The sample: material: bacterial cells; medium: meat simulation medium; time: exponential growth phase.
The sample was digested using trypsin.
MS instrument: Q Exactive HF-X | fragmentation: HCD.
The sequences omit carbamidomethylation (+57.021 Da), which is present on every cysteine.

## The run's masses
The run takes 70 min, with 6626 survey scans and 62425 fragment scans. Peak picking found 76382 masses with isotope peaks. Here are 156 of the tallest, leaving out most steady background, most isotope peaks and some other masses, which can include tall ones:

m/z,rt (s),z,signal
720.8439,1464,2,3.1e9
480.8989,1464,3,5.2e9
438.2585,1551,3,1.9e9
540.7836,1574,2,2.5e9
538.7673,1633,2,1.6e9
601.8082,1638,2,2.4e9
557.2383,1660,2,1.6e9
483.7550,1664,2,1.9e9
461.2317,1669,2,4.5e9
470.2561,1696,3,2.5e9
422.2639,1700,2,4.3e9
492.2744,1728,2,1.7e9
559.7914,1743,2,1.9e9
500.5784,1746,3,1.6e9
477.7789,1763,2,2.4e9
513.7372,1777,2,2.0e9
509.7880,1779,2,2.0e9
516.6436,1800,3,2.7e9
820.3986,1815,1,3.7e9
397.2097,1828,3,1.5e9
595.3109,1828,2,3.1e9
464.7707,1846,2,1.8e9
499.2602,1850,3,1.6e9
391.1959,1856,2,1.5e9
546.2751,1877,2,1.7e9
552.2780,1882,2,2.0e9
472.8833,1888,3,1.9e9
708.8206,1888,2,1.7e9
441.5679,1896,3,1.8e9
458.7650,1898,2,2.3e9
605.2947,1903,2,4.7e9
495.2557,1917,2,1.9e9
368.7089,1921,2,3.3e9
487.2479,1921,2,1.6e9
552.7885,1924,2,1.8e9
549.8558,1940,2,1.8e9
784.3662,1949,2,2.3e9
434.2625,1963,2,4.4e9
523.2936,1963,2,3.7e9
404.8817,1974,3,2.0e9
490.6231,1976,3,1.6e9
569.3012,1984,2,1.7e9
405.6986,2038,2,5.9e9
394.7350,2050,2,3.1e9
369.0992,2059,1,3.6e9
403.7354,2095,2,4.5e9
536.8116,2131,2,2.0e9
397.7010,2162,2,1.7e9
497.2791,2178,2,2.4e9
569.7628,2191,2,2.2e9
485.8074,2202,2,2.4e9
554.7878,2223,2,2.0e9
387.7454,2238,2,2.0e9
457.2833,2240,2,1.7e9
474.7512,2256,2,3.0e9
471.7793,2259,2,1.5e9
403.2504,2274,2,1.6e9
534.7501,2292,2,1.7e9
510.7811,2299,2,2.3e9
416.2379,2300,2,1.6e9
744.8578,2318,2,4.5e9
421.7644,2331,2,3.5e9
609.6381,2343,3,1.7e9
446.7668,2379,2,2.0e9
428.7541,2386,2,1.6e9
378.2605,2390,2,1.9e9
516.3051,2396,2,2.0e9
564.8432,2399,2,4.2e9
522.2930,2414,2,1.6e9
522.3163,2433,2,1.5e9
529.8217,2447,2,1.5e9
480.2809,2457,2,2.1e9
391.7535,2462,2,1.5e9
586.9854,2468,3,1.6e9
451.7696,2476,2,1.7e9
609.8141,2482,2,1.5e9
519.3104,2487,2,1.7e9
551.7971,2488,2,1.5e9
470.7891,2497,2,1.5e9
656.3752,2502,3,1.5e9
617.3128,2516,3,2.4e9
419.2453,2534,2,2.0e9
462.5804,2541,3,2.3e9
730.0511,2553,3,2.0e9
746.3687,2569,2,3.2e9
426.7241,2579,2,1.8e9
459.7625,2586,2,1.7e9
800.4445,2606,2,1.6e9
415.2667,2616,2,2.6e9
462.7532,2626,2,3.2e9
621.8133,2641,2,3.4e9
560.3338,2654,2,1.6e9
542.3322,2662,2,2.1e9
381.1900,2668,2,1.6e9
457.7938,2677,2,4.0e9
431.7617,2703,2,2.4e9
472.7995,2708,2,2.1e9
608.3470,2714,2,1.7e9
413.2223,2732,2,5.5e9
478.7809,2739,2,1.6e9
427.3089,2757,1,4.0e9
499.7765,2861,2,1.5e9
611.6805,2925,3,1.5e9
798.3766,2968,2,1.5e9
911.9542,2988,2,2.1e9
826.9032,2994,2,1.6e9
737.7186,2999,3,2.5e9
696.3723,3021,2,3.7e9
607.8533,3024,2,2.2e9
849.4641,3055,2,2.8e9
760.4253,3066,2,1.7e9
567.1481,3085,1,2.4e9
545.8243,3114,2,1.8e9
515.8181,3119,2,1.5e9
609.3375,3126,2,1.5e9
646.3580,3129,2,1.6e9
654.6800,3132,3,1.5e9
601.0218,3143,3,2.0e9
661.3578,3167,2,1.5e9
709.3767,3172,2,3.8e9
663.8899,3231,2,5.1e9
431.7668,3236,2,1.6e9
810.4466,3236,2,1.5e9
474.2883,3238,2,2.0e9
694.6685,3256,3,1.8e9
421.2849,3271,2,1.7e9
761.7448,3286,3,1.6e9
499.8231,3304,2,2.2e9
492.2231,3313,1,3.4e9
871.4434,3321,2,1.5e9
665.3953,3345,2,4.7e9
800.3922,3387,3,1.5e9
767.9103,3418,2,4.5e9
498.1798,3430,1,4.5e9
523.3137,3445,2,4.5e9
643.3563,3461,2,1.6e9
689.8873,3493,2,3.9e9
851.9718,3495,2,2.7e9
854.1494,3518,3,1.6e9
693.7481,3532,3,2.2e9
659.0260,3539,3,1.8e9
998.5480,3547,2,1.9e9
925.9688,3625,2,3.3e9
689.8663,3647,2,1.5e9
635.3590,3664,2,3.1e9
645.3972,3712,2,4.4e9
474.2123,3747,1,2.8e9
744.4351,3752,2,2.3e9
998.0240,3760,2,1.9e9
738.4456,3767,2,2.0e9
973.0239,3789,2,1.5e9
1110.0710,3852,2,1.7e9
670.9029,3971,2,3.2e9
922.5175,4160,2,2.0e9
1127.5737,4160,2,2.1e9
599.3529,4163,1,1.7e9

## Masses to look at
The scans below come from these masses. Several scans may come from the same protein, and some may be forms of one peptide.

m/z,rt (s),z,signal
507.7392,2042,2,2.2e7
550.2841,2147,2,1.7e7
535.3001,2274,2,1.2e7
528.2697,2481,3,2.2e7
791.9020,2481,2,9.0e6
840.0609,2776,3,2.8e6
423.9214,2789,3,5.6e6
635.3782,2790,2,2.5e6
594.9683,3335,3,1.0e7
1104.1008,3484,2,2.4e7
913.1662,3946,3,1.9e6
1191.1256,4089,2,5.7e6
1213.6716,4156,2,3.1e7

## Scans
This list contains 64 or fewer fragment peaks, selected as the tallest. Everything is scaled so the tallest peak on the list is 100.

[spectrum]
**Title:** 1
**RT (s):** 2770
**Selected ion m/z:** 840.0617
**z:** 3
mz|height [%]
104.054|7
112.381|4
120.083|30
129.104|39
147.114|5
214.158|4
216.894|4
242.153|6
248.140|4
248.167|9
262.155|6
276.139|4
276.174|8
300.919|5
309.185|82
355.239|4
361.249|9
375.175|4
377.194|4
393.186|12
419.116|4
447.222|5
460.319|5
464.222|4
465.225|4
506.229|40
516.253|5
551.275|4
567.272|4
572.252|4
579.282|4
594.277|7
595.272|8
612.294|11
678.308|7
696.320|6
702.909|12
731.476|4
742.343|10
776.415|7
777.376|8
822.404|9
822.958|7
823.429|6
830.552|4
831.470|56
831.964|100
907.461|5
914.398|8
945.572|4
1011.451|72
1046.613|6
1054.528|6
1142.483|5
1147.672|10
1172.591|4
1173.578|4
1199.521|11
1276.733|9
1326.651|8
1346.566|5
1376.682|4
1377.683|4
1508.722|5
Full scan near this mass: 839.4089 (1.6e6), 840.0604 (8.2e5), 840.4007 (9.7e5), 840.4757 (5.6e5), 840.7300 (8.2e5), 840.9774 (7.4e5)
Peak annotations:
- 262.155: y_2
- 579.282: y_5
- 742.343: y_6
- 914.398: y_8
- 1011.451: y_9
- 506.229: y_9^2+
- 1142.483: y_10
- 1199.521: y_11
- 1346.566: y_12
- 276.174: b_2
- 551.275: b_11^2+
- 1172.591: b_12
- 1376.682: b_14
- 822.404: b_17-18^2+
- 104.054: imm M
- 120.083: imm F
- 1377.683: b_14 13C
Possible identities:
- FKPNSGELGNGAFGMPGDYTSESR - 0.90
Source protein: Choloylglycine hydrolase family protein (RAK27_17955, A0AAW9K8N1)
Apparently also in the isolation window: QFKETTDVTGLVLTK (2+, m/z 840.47): y_1 147.114, b_2 276.139, y_3 361.249, y_4 460.319, y_7 731.476, y_9 945.572, y_11 1147.672

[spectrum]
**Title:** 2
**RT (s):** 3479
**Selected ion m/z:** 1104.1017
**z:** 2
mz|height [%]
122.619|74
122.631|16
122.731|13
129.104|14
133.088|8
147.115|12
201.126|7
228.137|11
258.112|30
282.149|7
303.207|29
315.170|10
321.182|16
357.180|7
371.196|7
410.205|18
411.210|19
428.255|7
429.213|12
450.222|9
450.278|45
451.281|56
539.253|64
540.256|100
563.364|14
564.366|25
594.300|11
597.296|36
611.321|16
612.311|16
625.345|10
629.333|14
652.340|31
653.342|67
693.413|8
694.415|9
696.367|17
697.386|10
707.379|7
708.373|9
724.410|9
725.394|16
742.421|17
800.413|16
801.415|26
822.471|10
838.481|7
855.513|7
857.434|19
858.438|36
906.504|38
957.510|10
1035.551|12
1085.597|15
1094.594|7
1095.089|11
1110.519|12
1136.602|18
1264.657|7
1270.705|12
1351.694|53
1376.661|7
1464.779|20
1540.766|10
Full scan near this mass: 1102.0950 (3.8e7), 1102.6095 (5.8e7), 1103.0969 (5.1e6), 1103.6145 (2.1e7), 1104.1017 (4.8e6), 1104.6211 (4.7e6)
Peak annotations:
- 147.115: y_1
- 321.182: y_3
- 450.222: y_4
- 597.296: y_5
- 696.367: y_6
- 906.504: y_8
- 1035.551: y_9
- 1136.602: y_10
- 1264.657: y_11
- 1351.694: y_12
- 1464.779: y_13
- 201.126: b_2
- 428.255: b_4
- 629.333: b_6
- 742.421: b_7
- 855.513: b_8
- 129.104: y_1-18
- 611.321: b_6-18
- 612.311: b_6-17
- 724.410: b_7-18
- 725.394: b_7-17
- 838.481: b_8-17
- 1094.594: p-18^2+
- 1095.089: p-17^2+
- 315.170: SLN internal
- 429.213: LNSN internal
Possible identities:
- ISLNSNLISQTEPIVFESSK as its M+1 isotope - 0.99
Source protein: Choloylglycine hydrolase family protein (RAK27_17955, A0AAW9K8N1)

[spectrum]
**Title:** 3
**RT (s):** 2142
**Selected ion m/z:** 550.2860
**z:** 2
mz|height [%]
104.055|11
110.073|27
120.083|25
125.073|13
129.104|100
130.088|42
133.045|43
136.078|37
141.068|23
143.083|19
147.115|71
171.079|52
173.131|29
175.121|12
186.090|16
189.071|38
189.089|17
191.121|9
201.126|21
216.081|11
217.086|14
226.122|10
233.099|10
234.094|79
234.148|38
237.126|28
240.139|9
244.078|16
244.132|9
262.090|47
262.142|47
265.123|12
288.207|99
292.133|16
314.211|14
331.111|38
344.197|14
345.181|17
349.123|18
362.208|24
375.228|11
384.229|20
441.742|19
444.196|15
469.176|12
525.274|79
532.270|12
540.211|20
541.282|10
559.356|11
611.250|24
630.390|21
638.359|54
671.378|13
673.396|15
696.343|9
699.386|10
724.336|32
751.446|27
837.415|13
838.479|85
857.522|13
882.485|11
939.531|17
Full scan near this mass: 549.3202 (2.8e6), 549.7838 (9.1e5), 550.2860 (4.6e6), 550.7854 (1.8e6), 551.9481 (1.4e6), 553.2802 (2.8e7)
Peak annotations:
- 147.115: y_1
- 234.148: y_2
- 362.208: y_3
- 525.274: y_4
- 638.359: y_5
- 751.446: y_6
- 838.479: y_7
- 939.531: y_8
- 262.090: b_2
- 349.123: b_3
- 129.104: y_1-18
- 130.088: y_1-17
- 344.197: y_3-18
- 345.181: y_3-17
- 244.078: b_2-18
- 331.111: b_3-18
- 444.196: b_4-18
- 133.045: a_1
- 234.094: a_2
- 541.282: p-18^2+
- 171.079: TS-18 internal
- 173.131: SL-28 internal
- 189.089: TS internal
- 201.126: SL internal
- 292.133: YQ internal
- 314.211: SLI internal
- 136.078: imm Y
Possible identities:
- CTSLIYQSK - 0.99
Source protein: Choloylglycine hydrolase family protein (RAK27_17955, A0AAW9K8N1)

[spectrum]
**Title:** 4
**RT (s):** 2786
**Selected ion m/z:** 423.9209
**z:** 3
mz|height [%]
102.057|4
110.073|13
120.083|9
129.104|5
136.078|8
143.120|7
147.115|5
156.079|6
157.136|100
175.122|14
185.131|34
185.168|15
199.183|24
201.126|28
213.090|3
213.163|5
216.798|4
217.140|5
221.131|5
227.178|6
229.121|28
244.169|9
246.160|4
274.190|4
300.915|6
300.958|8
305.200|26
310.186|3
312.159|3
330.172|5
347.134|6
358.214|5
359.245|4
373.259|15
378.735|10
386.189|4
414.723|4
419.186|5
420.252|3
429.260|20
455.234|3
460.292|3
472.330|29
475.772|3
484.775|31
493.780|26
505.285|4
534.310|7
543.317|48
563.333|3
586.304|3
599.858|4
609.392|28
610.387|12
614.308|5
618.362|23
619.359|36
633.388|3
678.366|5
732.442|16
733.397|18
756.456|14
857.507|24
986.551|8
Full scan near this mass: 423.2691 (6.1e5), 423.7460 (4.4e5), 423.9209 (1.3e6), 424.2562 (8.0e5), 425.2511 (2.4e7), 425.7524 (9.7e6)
Peak annotations:
- 175.122: y_1
- 274.190: y_2
- 373.259: y_3
- 472.330: y_4
- 609.392: y_5
- 305.200: y_5^2+
- 756.456: y_6
- 378.735: y_6^2+
- 857.507: y_7
- 429.260: y_7^2+
- 986.551: y_8
- 493.780: y_8^2+
- 543.317: y_9^2+
- 599.858: y_10^2+
- 185.131: b_2
- 420.252: y_7-18^2+
- 484.775: y_8-18^2+
- 534.310: y_9-18^2+
- 157.136: a_2
- 185.168: LV-28 internal
- 201.126: VE-28 internal
- 213.163: LV internal
- 229.121: VE internal
- 312.159: VET-18 internal
- 330.172: VET internal
- 386.189: TFH internal
- 102.057: imm E
- 110.073: imm H
- 120.083: imm F
Possible identities:
- ALVETFHVVVR - 0.99
Source protein: Phenylalanine--tRNA ligase beta subunit (pheT, A0AAW9K3W0)

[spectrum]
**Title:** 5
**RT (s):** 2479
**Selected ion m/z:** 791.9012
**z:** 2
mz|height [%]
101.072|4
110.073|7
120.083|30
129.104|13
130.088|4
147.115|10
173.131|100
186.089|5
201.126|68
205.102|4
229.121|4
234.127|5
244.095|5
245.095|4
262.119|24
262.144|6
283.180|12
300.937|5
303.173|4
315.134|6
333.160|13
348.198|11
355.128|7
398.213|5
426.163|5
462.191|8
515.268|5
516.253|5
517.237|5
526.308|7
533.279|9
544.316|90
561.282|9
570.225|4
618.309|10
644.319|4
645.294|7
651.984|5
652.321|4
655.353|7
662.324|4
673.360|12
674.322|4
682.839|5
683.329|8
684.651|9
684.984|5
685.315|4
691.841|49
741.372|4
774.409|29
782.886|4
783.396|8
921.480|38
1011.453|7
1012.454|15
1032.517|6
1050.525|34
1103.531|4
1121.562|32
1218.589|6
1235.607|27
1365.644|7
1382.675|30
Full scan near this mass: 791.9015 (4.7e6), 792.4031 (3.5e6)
Peak annotations:
- 147.115: y_1
- 262.144: y_2
- 544.316: y_5
- 673.360: y_6
- 774.409: y_7
- 921.480: y_8
- 1050.525: y_9
- 1121.562: y_10
- 561.282: y_10^2+
- 1235.607: y_11
- 618.309: y_11^2+
- 1382.675: y_12
- 691.841: y_12^2+
- 741.372: y_13^2+
- 201.126: b_2
- 348.198: b_3
- 533.279: b_5
- 662.324: b_6
- 129.104: y_1-18
- 130.088: y_1-17
- 526.308: y_5-18
- 655.353: y_6-18
- 1032.517: y_9-18
- 1218.589: y_11-17
- 1365.644: y_12-17
- 682.839: y_12-18^2+
- 683.329: y_12-17^2+
- 515.268: b_5-18
- 516.253: b_5-17
- 644.319: b_6-18
- 645.294: b_6-17
- 173.131: a_2
- 186.089: NA internal
- 283.180: PGK internal
- 315.134: NAE internal
- 333.160: FNA internal
- 120.083: imm F
Possible identities:
- TVFNAEFTEPGKDK - 0.99
Source protein: Choloylglycine hydrolase family protein (RAK27_17955, A0AAW9K8N1)

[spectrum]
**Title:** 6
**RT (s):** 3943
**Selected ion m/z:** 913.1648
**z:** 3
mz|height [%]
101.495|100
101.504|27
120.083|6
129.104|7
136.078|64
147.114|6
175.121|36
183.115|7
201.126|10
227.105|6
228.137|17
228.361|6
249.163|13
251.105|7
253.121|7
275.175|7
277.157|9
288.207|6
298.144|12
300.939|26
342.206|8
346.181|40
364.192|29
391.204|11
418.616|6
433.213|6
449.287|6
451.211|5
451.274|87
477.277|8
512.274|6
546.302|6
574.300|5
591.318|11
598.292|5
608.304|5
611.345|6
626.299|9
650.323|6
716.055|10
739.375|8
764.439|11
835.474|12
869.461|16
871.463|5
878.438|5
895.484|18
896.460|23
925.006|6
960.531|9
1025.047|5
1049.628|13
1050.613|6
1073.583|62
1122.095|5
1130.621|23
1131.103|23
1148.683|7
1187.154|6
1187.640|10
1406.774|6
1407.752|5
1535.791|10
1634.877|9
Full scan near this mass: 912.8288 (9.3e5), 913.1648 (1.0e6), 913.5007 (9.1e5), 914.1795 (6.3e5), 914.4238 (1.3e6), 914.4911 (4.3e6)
Peak annotations:
- 147.114: y_1
- 275.175: y_2
- 764.439: y_6
- 835.474: y_7
- 1049.628: y_9
- 1148.683: y_10
- 1406.774: y_12
- 1535.791: y_13
- 1634.877: y_14
- 925.006: y_16^2+
- 960.531: y_17^2+
- 1025.047: y_18^2+
- 1073.583: y_19^2+
- 1130.621: y_20^2+
- 1187.154: y_21^2+
- 201.126: b_2
- 364.192: b_3
- 477.277: b_4
- 591.318: b_5
- 129.104: y_1-18
- 1122.095: y_20-17^2+
- 183.115: b_2-18
- 346.181: b_3-18
- 574.300: b_5-17
- 298.144: PEA internal
- 342.206: LVE internal
- 391.204: YLN internal
- 512.274: PEATL internal
- 611.345: PEATLV internal
- 120.083: imm F
- 136.078: imm Y
Possible identities:
- LSYLNPEATLVEEEVTLAFDKVQK as its M+1 isotope - 0.98
Source protein: Phenylalanine--tRNA ligase beta subunit (pheT, A0AAW9K3W0)

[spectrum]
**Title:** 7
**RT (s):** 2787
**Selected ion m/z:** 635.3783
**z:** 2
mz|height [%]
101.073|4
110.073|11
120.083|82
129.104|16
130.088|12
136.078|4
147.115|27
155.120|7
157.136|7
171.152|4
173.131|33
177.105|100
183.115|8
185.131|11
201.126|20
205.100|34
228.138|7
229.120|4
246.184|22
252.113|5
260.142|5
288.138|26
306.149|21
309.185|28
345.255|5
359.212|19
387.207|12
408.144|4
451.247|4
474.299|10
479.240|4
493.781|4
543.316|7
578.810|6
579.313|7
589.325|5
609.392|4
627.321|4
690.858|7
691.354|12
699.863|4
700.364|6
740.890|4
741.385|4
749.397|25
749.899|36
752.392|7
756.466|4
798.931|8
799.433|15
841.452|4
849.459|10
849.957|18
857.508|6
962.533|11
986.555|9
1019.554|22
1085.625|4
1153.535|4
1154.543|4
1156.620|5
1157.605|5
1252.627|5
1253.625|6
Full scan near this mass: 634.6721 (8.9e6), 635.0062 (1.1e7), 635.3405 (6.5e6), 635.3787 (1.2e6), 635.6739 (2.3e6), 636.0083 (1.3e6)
Same neutral mass as scan 4, in a different charge state and at about the same time. Shared peaks include scan 4's b_2, y_5, y_6, y_7, y_8, y_8^2+ and y_9^2+.
Peak annotations:
- 609.392: y_5
- 756.466: y_6
- 857.508: y_7
- 986.555: y_8
- 493.781: y_8^2+
- 1085.625: y_9
- 543.316: y_9^2+
- 185.131: b_2
- 157.136: a_2
- 110.073: imm H
- 120.083: imm F
Possible identities:
- ALVETFHVVVR - 0.99
Source protein: Phenylalanine--tRNA ligase beta subunit (pheT, A0AAW9K3W0)
Apparently also in the isolation window: GFTVVQNHGPIYDEVVK (3+, m/z 634.67): y_1 147.115, b_2 205.100, y_2 246.184, b_3 306.149, y_3 345.255, y_4 474.299, y_5 589.325, y_6 752.392, y_8 962.533, y_9 1019.554, y_10 1156.620

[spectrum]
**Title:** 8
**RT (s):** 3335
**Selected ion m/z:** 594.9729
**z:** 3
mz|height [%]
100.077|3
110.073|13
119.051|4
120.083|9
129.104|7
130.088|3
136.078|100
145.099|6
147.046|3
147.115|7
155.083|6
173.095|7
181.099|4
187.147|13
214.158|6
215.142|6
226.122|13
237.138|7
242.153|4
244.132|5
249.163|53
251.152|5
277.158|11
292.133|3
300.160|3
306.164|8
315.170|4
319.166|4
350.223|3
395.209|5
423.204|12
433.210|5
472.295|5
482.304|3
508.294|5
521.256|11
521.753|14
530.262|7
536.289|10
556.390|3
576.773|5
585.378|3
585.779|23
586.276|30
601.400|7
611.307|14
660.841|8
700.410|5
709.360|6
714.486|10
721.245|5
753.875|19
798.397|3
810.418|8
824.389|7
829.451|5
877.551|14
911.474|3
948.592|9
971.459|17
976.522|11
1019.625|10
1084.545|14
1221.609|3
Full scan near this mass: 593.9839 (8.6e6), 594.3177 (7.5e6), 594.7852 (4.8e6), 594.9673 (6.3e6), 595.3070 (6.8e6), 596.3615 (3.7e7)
Peak annotations:
- 147.115: y_1
- 319.166: y_3
- 433.210: y_4
- 709.360: y_6
- 824.389: y_7
- 971.459: y_8
- 1084.545: y_9
- 1221.609: y_10
- 611.307: y_10^2+
- 660.841: y_11^2+
- 753.875: y_13^2+
- 810.418: y_14^2+
- 277.158: b_2
- 129.104: y_1-18
- 130.088: y_1-17
- 244.132: y_2-18
- 249.163: a_2
- 237.138: VH internal
- 251.152: HL internal
- 300.160: LAD internal
- 350.223: VHL internal
- 423.204: ADVH internal
- 110.073: imm H
- 120.083: imm F
- 136.078: imm Y
Possible identities:
- YLADVHLFDIYNGDK - 0.90
Source protein: Phenylalanine--tRNA ligase beta subunit (pheT, A0AAW9K3W0)

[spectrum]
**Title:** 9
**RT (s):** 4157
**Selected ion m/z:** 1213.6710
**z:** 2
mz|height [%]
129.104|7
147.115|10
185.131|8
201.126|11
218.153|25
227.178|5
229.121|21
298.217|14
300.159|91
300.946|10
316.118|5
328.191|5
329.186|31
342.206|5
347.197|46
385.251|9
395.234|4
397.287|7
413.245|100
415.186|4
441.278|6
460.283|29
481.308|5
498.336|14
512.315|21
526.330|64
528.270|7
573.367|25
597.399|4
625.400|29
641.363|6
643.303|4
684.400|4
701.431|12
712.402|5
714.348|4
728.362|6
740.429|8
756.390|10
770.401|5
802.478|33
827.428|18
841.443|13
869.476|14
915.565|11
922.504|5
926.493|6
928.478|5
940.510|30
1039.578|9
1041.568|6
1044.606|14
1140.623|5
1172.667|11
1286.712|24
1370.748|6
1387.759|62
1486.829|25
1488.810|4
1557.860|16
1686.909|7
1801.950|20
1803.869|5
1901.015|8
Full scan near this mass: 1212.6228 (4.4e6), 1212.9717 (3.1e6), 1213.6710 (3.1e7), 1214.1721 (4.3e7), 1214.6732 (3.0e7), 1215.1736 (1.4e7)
Peak annotations:
- 147.115: y_1
- 218.153: y_2
- 347.197: y_3
- 460.283: y_4
- 573.367: y_5
- 701.431: y_6
- 802.478: y_7
- 915.565: y_8
- 1044.606: y_9
- 1172.667: y_10
- 1286.712: y_11
- 1387.759: y_12
- 1486.829: y_13
- 1557.860: y_14
- 1686.909: y_15
- 1801.950: y_16
- 1901.015: y_17
- 229.121: b_2
- 300.159: b_3
- 413.245: b_4
- 526.330: b_5
- 625.400: b_6
- 740.429: b_7
- 869.476: b_8
- 940.510: b_9
- 1039.578: b_10
- 1140.623: b_11
- 129.104: y_1-18
- 329.186: y_3-18
- 684.400: y_6-17
- 395.234: b_4-18
- 922.504: b_9-18
- 201.126: a_2
- 385.251: a_4
- 498.336: a_5
- 185.131: IA internal
- 227.178: LL internal
- 298.217: IAL internal
- 316.118: DEA internal
- 328.191: LVD internal
- 397.287: ALLV internal
- 415.186: VDEA internal
- 441.278: LLVD internal
Possible identities:
- DIALLVDEAVTNQEITQLIEAK - 0.99
Source protein: Phenylalanine--tRNA ligase beta subunit (pheT, A0AAW9K3W0)

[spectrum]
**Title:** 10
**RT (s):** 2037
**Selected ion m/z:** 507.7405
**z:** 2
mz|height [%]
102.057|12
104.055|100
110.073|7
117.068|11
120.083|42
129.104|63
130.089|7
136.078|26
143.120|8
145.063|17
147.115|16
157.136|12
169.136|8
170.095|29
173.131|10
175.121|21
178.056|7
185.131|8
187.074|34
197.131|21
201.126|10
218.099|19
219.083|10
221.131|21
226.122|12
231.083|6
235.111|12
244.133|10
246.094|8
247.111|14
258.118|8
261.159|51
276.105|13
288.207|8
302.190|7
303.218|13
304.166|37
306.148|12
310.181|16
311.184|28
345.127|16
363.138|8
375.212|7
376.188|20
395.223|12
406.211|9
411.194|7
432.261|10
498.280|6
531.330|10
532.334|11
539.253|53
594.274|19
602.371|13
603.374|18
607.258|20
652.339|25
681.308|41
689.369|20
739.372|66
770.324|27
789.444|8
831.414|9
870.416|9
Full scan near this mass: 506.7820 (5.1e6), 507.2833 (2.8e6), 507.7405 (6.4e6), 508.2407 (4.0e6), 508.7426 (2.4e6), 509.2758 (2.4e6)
Peak annotations:
- 147.115: y_1
- 261.159: y_2
- 376.188: y_3
- 539.253: y_4
- 652.339: y_5
- 739.372: y_6
- 870.416: y_7
- 145.063: b_2
- 276.105: b_3
- 363.138: b_4
- 129.104: y_1-18
- 130.089: y_1-17
- 244.133: y_2-17
- 345.127: b_4-18
- 117.068: a_2
- 104.055: imm M
- 136.078: imm Y
Possible identities:
- SGMSIYDNK - 0.99
Source protein: Choloylglycine hydrolase family protein (RAK27_17955, A0AAW9K8N1)

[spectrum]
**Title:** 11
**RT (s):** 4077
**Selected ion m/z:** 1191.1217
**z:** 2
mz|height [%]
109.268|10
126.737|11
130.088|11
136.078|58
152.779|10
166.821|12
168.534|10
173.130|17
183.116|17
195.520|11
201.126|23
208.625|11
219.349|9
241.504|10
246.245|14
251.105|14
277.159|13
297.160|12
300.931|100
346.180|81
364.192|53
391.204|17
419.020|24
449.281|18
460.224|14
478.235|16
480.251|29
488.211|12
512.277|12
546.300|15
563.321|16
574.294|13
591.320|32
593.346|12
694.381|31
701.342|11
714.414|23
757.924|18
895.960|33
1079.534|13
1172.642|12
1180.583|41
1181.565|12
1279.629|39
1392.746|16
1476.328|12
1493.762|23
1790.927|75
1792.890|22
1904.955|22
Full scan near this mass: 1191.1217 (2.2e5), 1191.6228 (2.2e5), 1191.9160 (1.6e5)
Peak annotations:
- 480.251: y_4
- 593.346: y_5
- 694.381: y_6
- 1180.583: y_10
- 1279.629: y_11
- 1392.746: y_12
- 1493.762: y_13
- 1790.927: y_16
- 895.960: y_16^2+
- 1904.955: y_17
- 201.126: b_2
- 364.192: b_3
- 591.320: b_5
- 130.088: y_1-17
- 391.204: y_3-18
- 183.116: b_2-18
- 346.180: b_3-18
- 574.294: b_5-17
- 173.130: a_2
- 563.321: a_5
- 251.105: SY internal
- 277.159: YL internal
- 478.235: SYLN internal
- 512.277: PEATL internal
- 136.078: imm Y
Possible identities:
- LSYLNPEATLVEEEVTLAFDK - 0.99
Source protein: Phenylalanine--tRNA ligase beta subunit (pheT, A0AAW9K3W0)

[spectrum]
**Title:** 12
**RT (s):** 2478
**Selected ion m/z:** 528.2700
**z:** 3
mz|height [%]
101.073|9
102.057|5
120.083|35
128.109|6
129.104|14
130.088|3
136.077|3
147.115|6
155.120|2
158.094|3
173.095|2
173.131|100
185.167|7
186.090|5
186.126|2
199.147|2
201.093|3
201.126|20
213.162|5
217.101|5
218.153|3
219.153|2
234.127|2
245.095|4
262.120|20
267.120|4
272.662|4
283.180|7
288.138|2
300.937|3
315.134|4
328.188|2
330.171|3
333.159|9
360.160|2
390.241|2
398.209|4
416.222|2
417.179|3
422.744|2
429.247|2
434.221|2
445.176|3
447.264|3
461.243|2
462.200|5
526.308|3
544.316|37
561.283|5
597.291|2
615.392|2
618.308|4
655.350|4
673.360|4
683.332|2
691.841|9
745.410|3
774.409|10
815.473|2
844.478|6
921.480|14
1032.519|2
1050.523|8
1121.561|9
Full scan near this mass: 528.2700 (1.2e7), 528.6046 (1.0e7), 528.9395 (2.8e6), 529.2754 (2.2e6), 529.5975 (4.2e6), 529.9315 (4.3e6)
The same neutral mass as scan 5, in a different charge state and at about the same time. Shared peaks include that scan's y_6, y_7, y_8, y_9, y_10, y_10^2+, y_11^2+ and y_12^2+.
Peak annotations:
- 147.115: y_1
- 390.241: y_3
- 447.264: y_4
- 544.316: y_5
- 272.662: y_5^2+
- 673.360: y_6
- 774.409: y_7
- 921.480: y_8
- 461.243: y_8^2+
- 1050.523: y_9
- 1121.561: y_10
- 561.283: y_10^2+
- 618.308: y_11^2+
- 691.841: y_12^2+
- 201.126: b_2
- 129.104: y_1-18
- 130.088: y_1-17
- 429.247: y_4-18
- 526.308: y_5-18
- 655.350: y_6-18
- 1032.519: y_9-18
- 683.332: y_12-17^2+
- 173.131: a_2
- 158.094: NA-28 internal
- 186.090: NA internal
- 186.126: GK internal
- 234.127: FN-28 internal
- 262.120: FN internal
- 283.180: PGK internal
- 315.134: NAE internal
- 333.159: FNA internal
- 398.209: PGKD internal
- 102.057: imm E
- 120.083: imm F
Possible identities:
- TVFNAEFTEPGKDK - 0.99
Source protein: Choloylglycine hydrolase family protein (RAK27_17955, A0AAW9K8N1)

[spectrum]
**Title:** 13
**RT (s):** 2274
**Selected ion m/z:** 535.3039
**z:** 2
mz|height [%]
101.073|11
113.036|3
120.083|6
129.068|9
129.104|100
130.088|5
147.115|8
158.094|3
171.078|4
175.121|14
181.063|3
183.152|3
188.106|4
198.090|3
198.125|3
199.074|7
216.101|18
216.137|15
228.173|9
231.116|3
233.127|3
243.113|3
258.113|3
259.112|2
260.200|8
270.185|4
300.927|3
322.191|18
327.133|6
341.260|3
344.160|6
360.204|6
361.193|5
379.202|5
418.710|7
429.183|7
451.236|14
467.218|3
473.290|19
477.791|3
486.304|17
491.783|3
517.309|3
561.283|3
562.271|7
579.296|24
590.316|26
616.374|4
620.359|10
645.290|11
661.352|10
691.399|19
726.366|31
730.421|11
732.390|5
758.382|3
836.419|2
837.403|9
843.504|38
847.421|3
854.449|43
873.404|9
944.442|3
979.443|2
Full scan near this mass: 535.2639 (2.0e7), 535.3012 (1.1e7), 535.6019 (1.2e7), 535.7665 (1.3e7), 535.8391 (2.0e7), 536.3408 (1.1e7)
Peak annotations:
- 175.121: y_1
- 360.204: y_4
- 473.290: y_5
- 620.359: y_6
- 691.399: y_7
- 491.783: y_9^2+
- 216.137: b_2
- 379.202: b_3
- 158.094: y_1-17
- 198.125: b_2-18
- 361.193: b_3-18
- 579.296: b_5-18
- 120.083: imm F
Possible identities:
- SKYAFLGAGR - 0.90
Source protein: Choloylglycine hydrolase family protein (RAK27_17955, A0AAW9K8N1)
Apparently also in the isolation window: VKLNVQELK (2+, m/z 535.84): y_1 147.115, b_2 228.173, y_2 260.200, b_3 341.260, y_5 616.374, y_6 730.421, y_7 843.504

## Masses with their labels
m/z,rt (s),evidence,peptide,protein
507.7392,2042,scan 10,SGMSIYDNK,Choloylglycine hydrolase family protein (A0AAW9K8N1)
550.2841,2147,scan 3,CTSLIYQSK,Choloylglycine hydrolase family protein (A0AAW9K8N1)
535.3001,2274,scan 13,SKYAFLGAGR,Choloylglycine hydrolase family protein (A0AAW9K8N1)
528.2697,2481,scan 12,TVFNAEFTEPGKDK,Choloylglycine hydrolase family protein (A0AAW9K8N1)
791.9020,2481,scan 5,TVFNAEFTEPGKDK,Choloylglycine hydrolase family protein (A0AAW9K8N1)
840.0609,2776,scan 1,FKPNSGELGNGAFGMPGDYTSESR,Choloylglycine hydrolase family protein (A0AAW9K8N1)
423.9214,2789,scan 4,ALVETFHVVVR,pheT
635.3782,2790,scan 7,ALVETFHVVVR,pheT
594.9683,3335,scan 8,YLADVHLFDIYNGDK,pheT
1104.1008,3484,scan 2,ISLNSNLISQTEPIVFESSK as its M+1 isotope,Choloylglycine hydrolase family protein (A0AAW9K8N1)
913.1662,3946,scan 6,LSYLNPEATLVEEEVTLAFDKVQK as its M+1 isotope,pheT
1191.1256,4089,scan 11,LSYLNPEATLVEEEVTLAFDK,pheT
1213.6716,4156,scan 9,DIALLVDEAVTNQEITQLIEAK,pheT

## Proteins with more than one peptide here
- Scans 1, 2, 3, 5, 10, 12 and 13: 6 peptides of Choloylglycine hydrolase family protein (RAK27_17955, A0AAW9K8N1). These scans cover residues 2-10, 51-60, 161-169, 205-228, 232-245 and 302-321 of its 330 residues.
- Scans 4, 6, 7, 8, 9 and 11: 5 peptides of Phenylalanine--tRNA ligase beta subunit (pheT, A0AAW9K3W0). These scans cover residues 720-741, 745-759 and 771-805 of its 805 residues.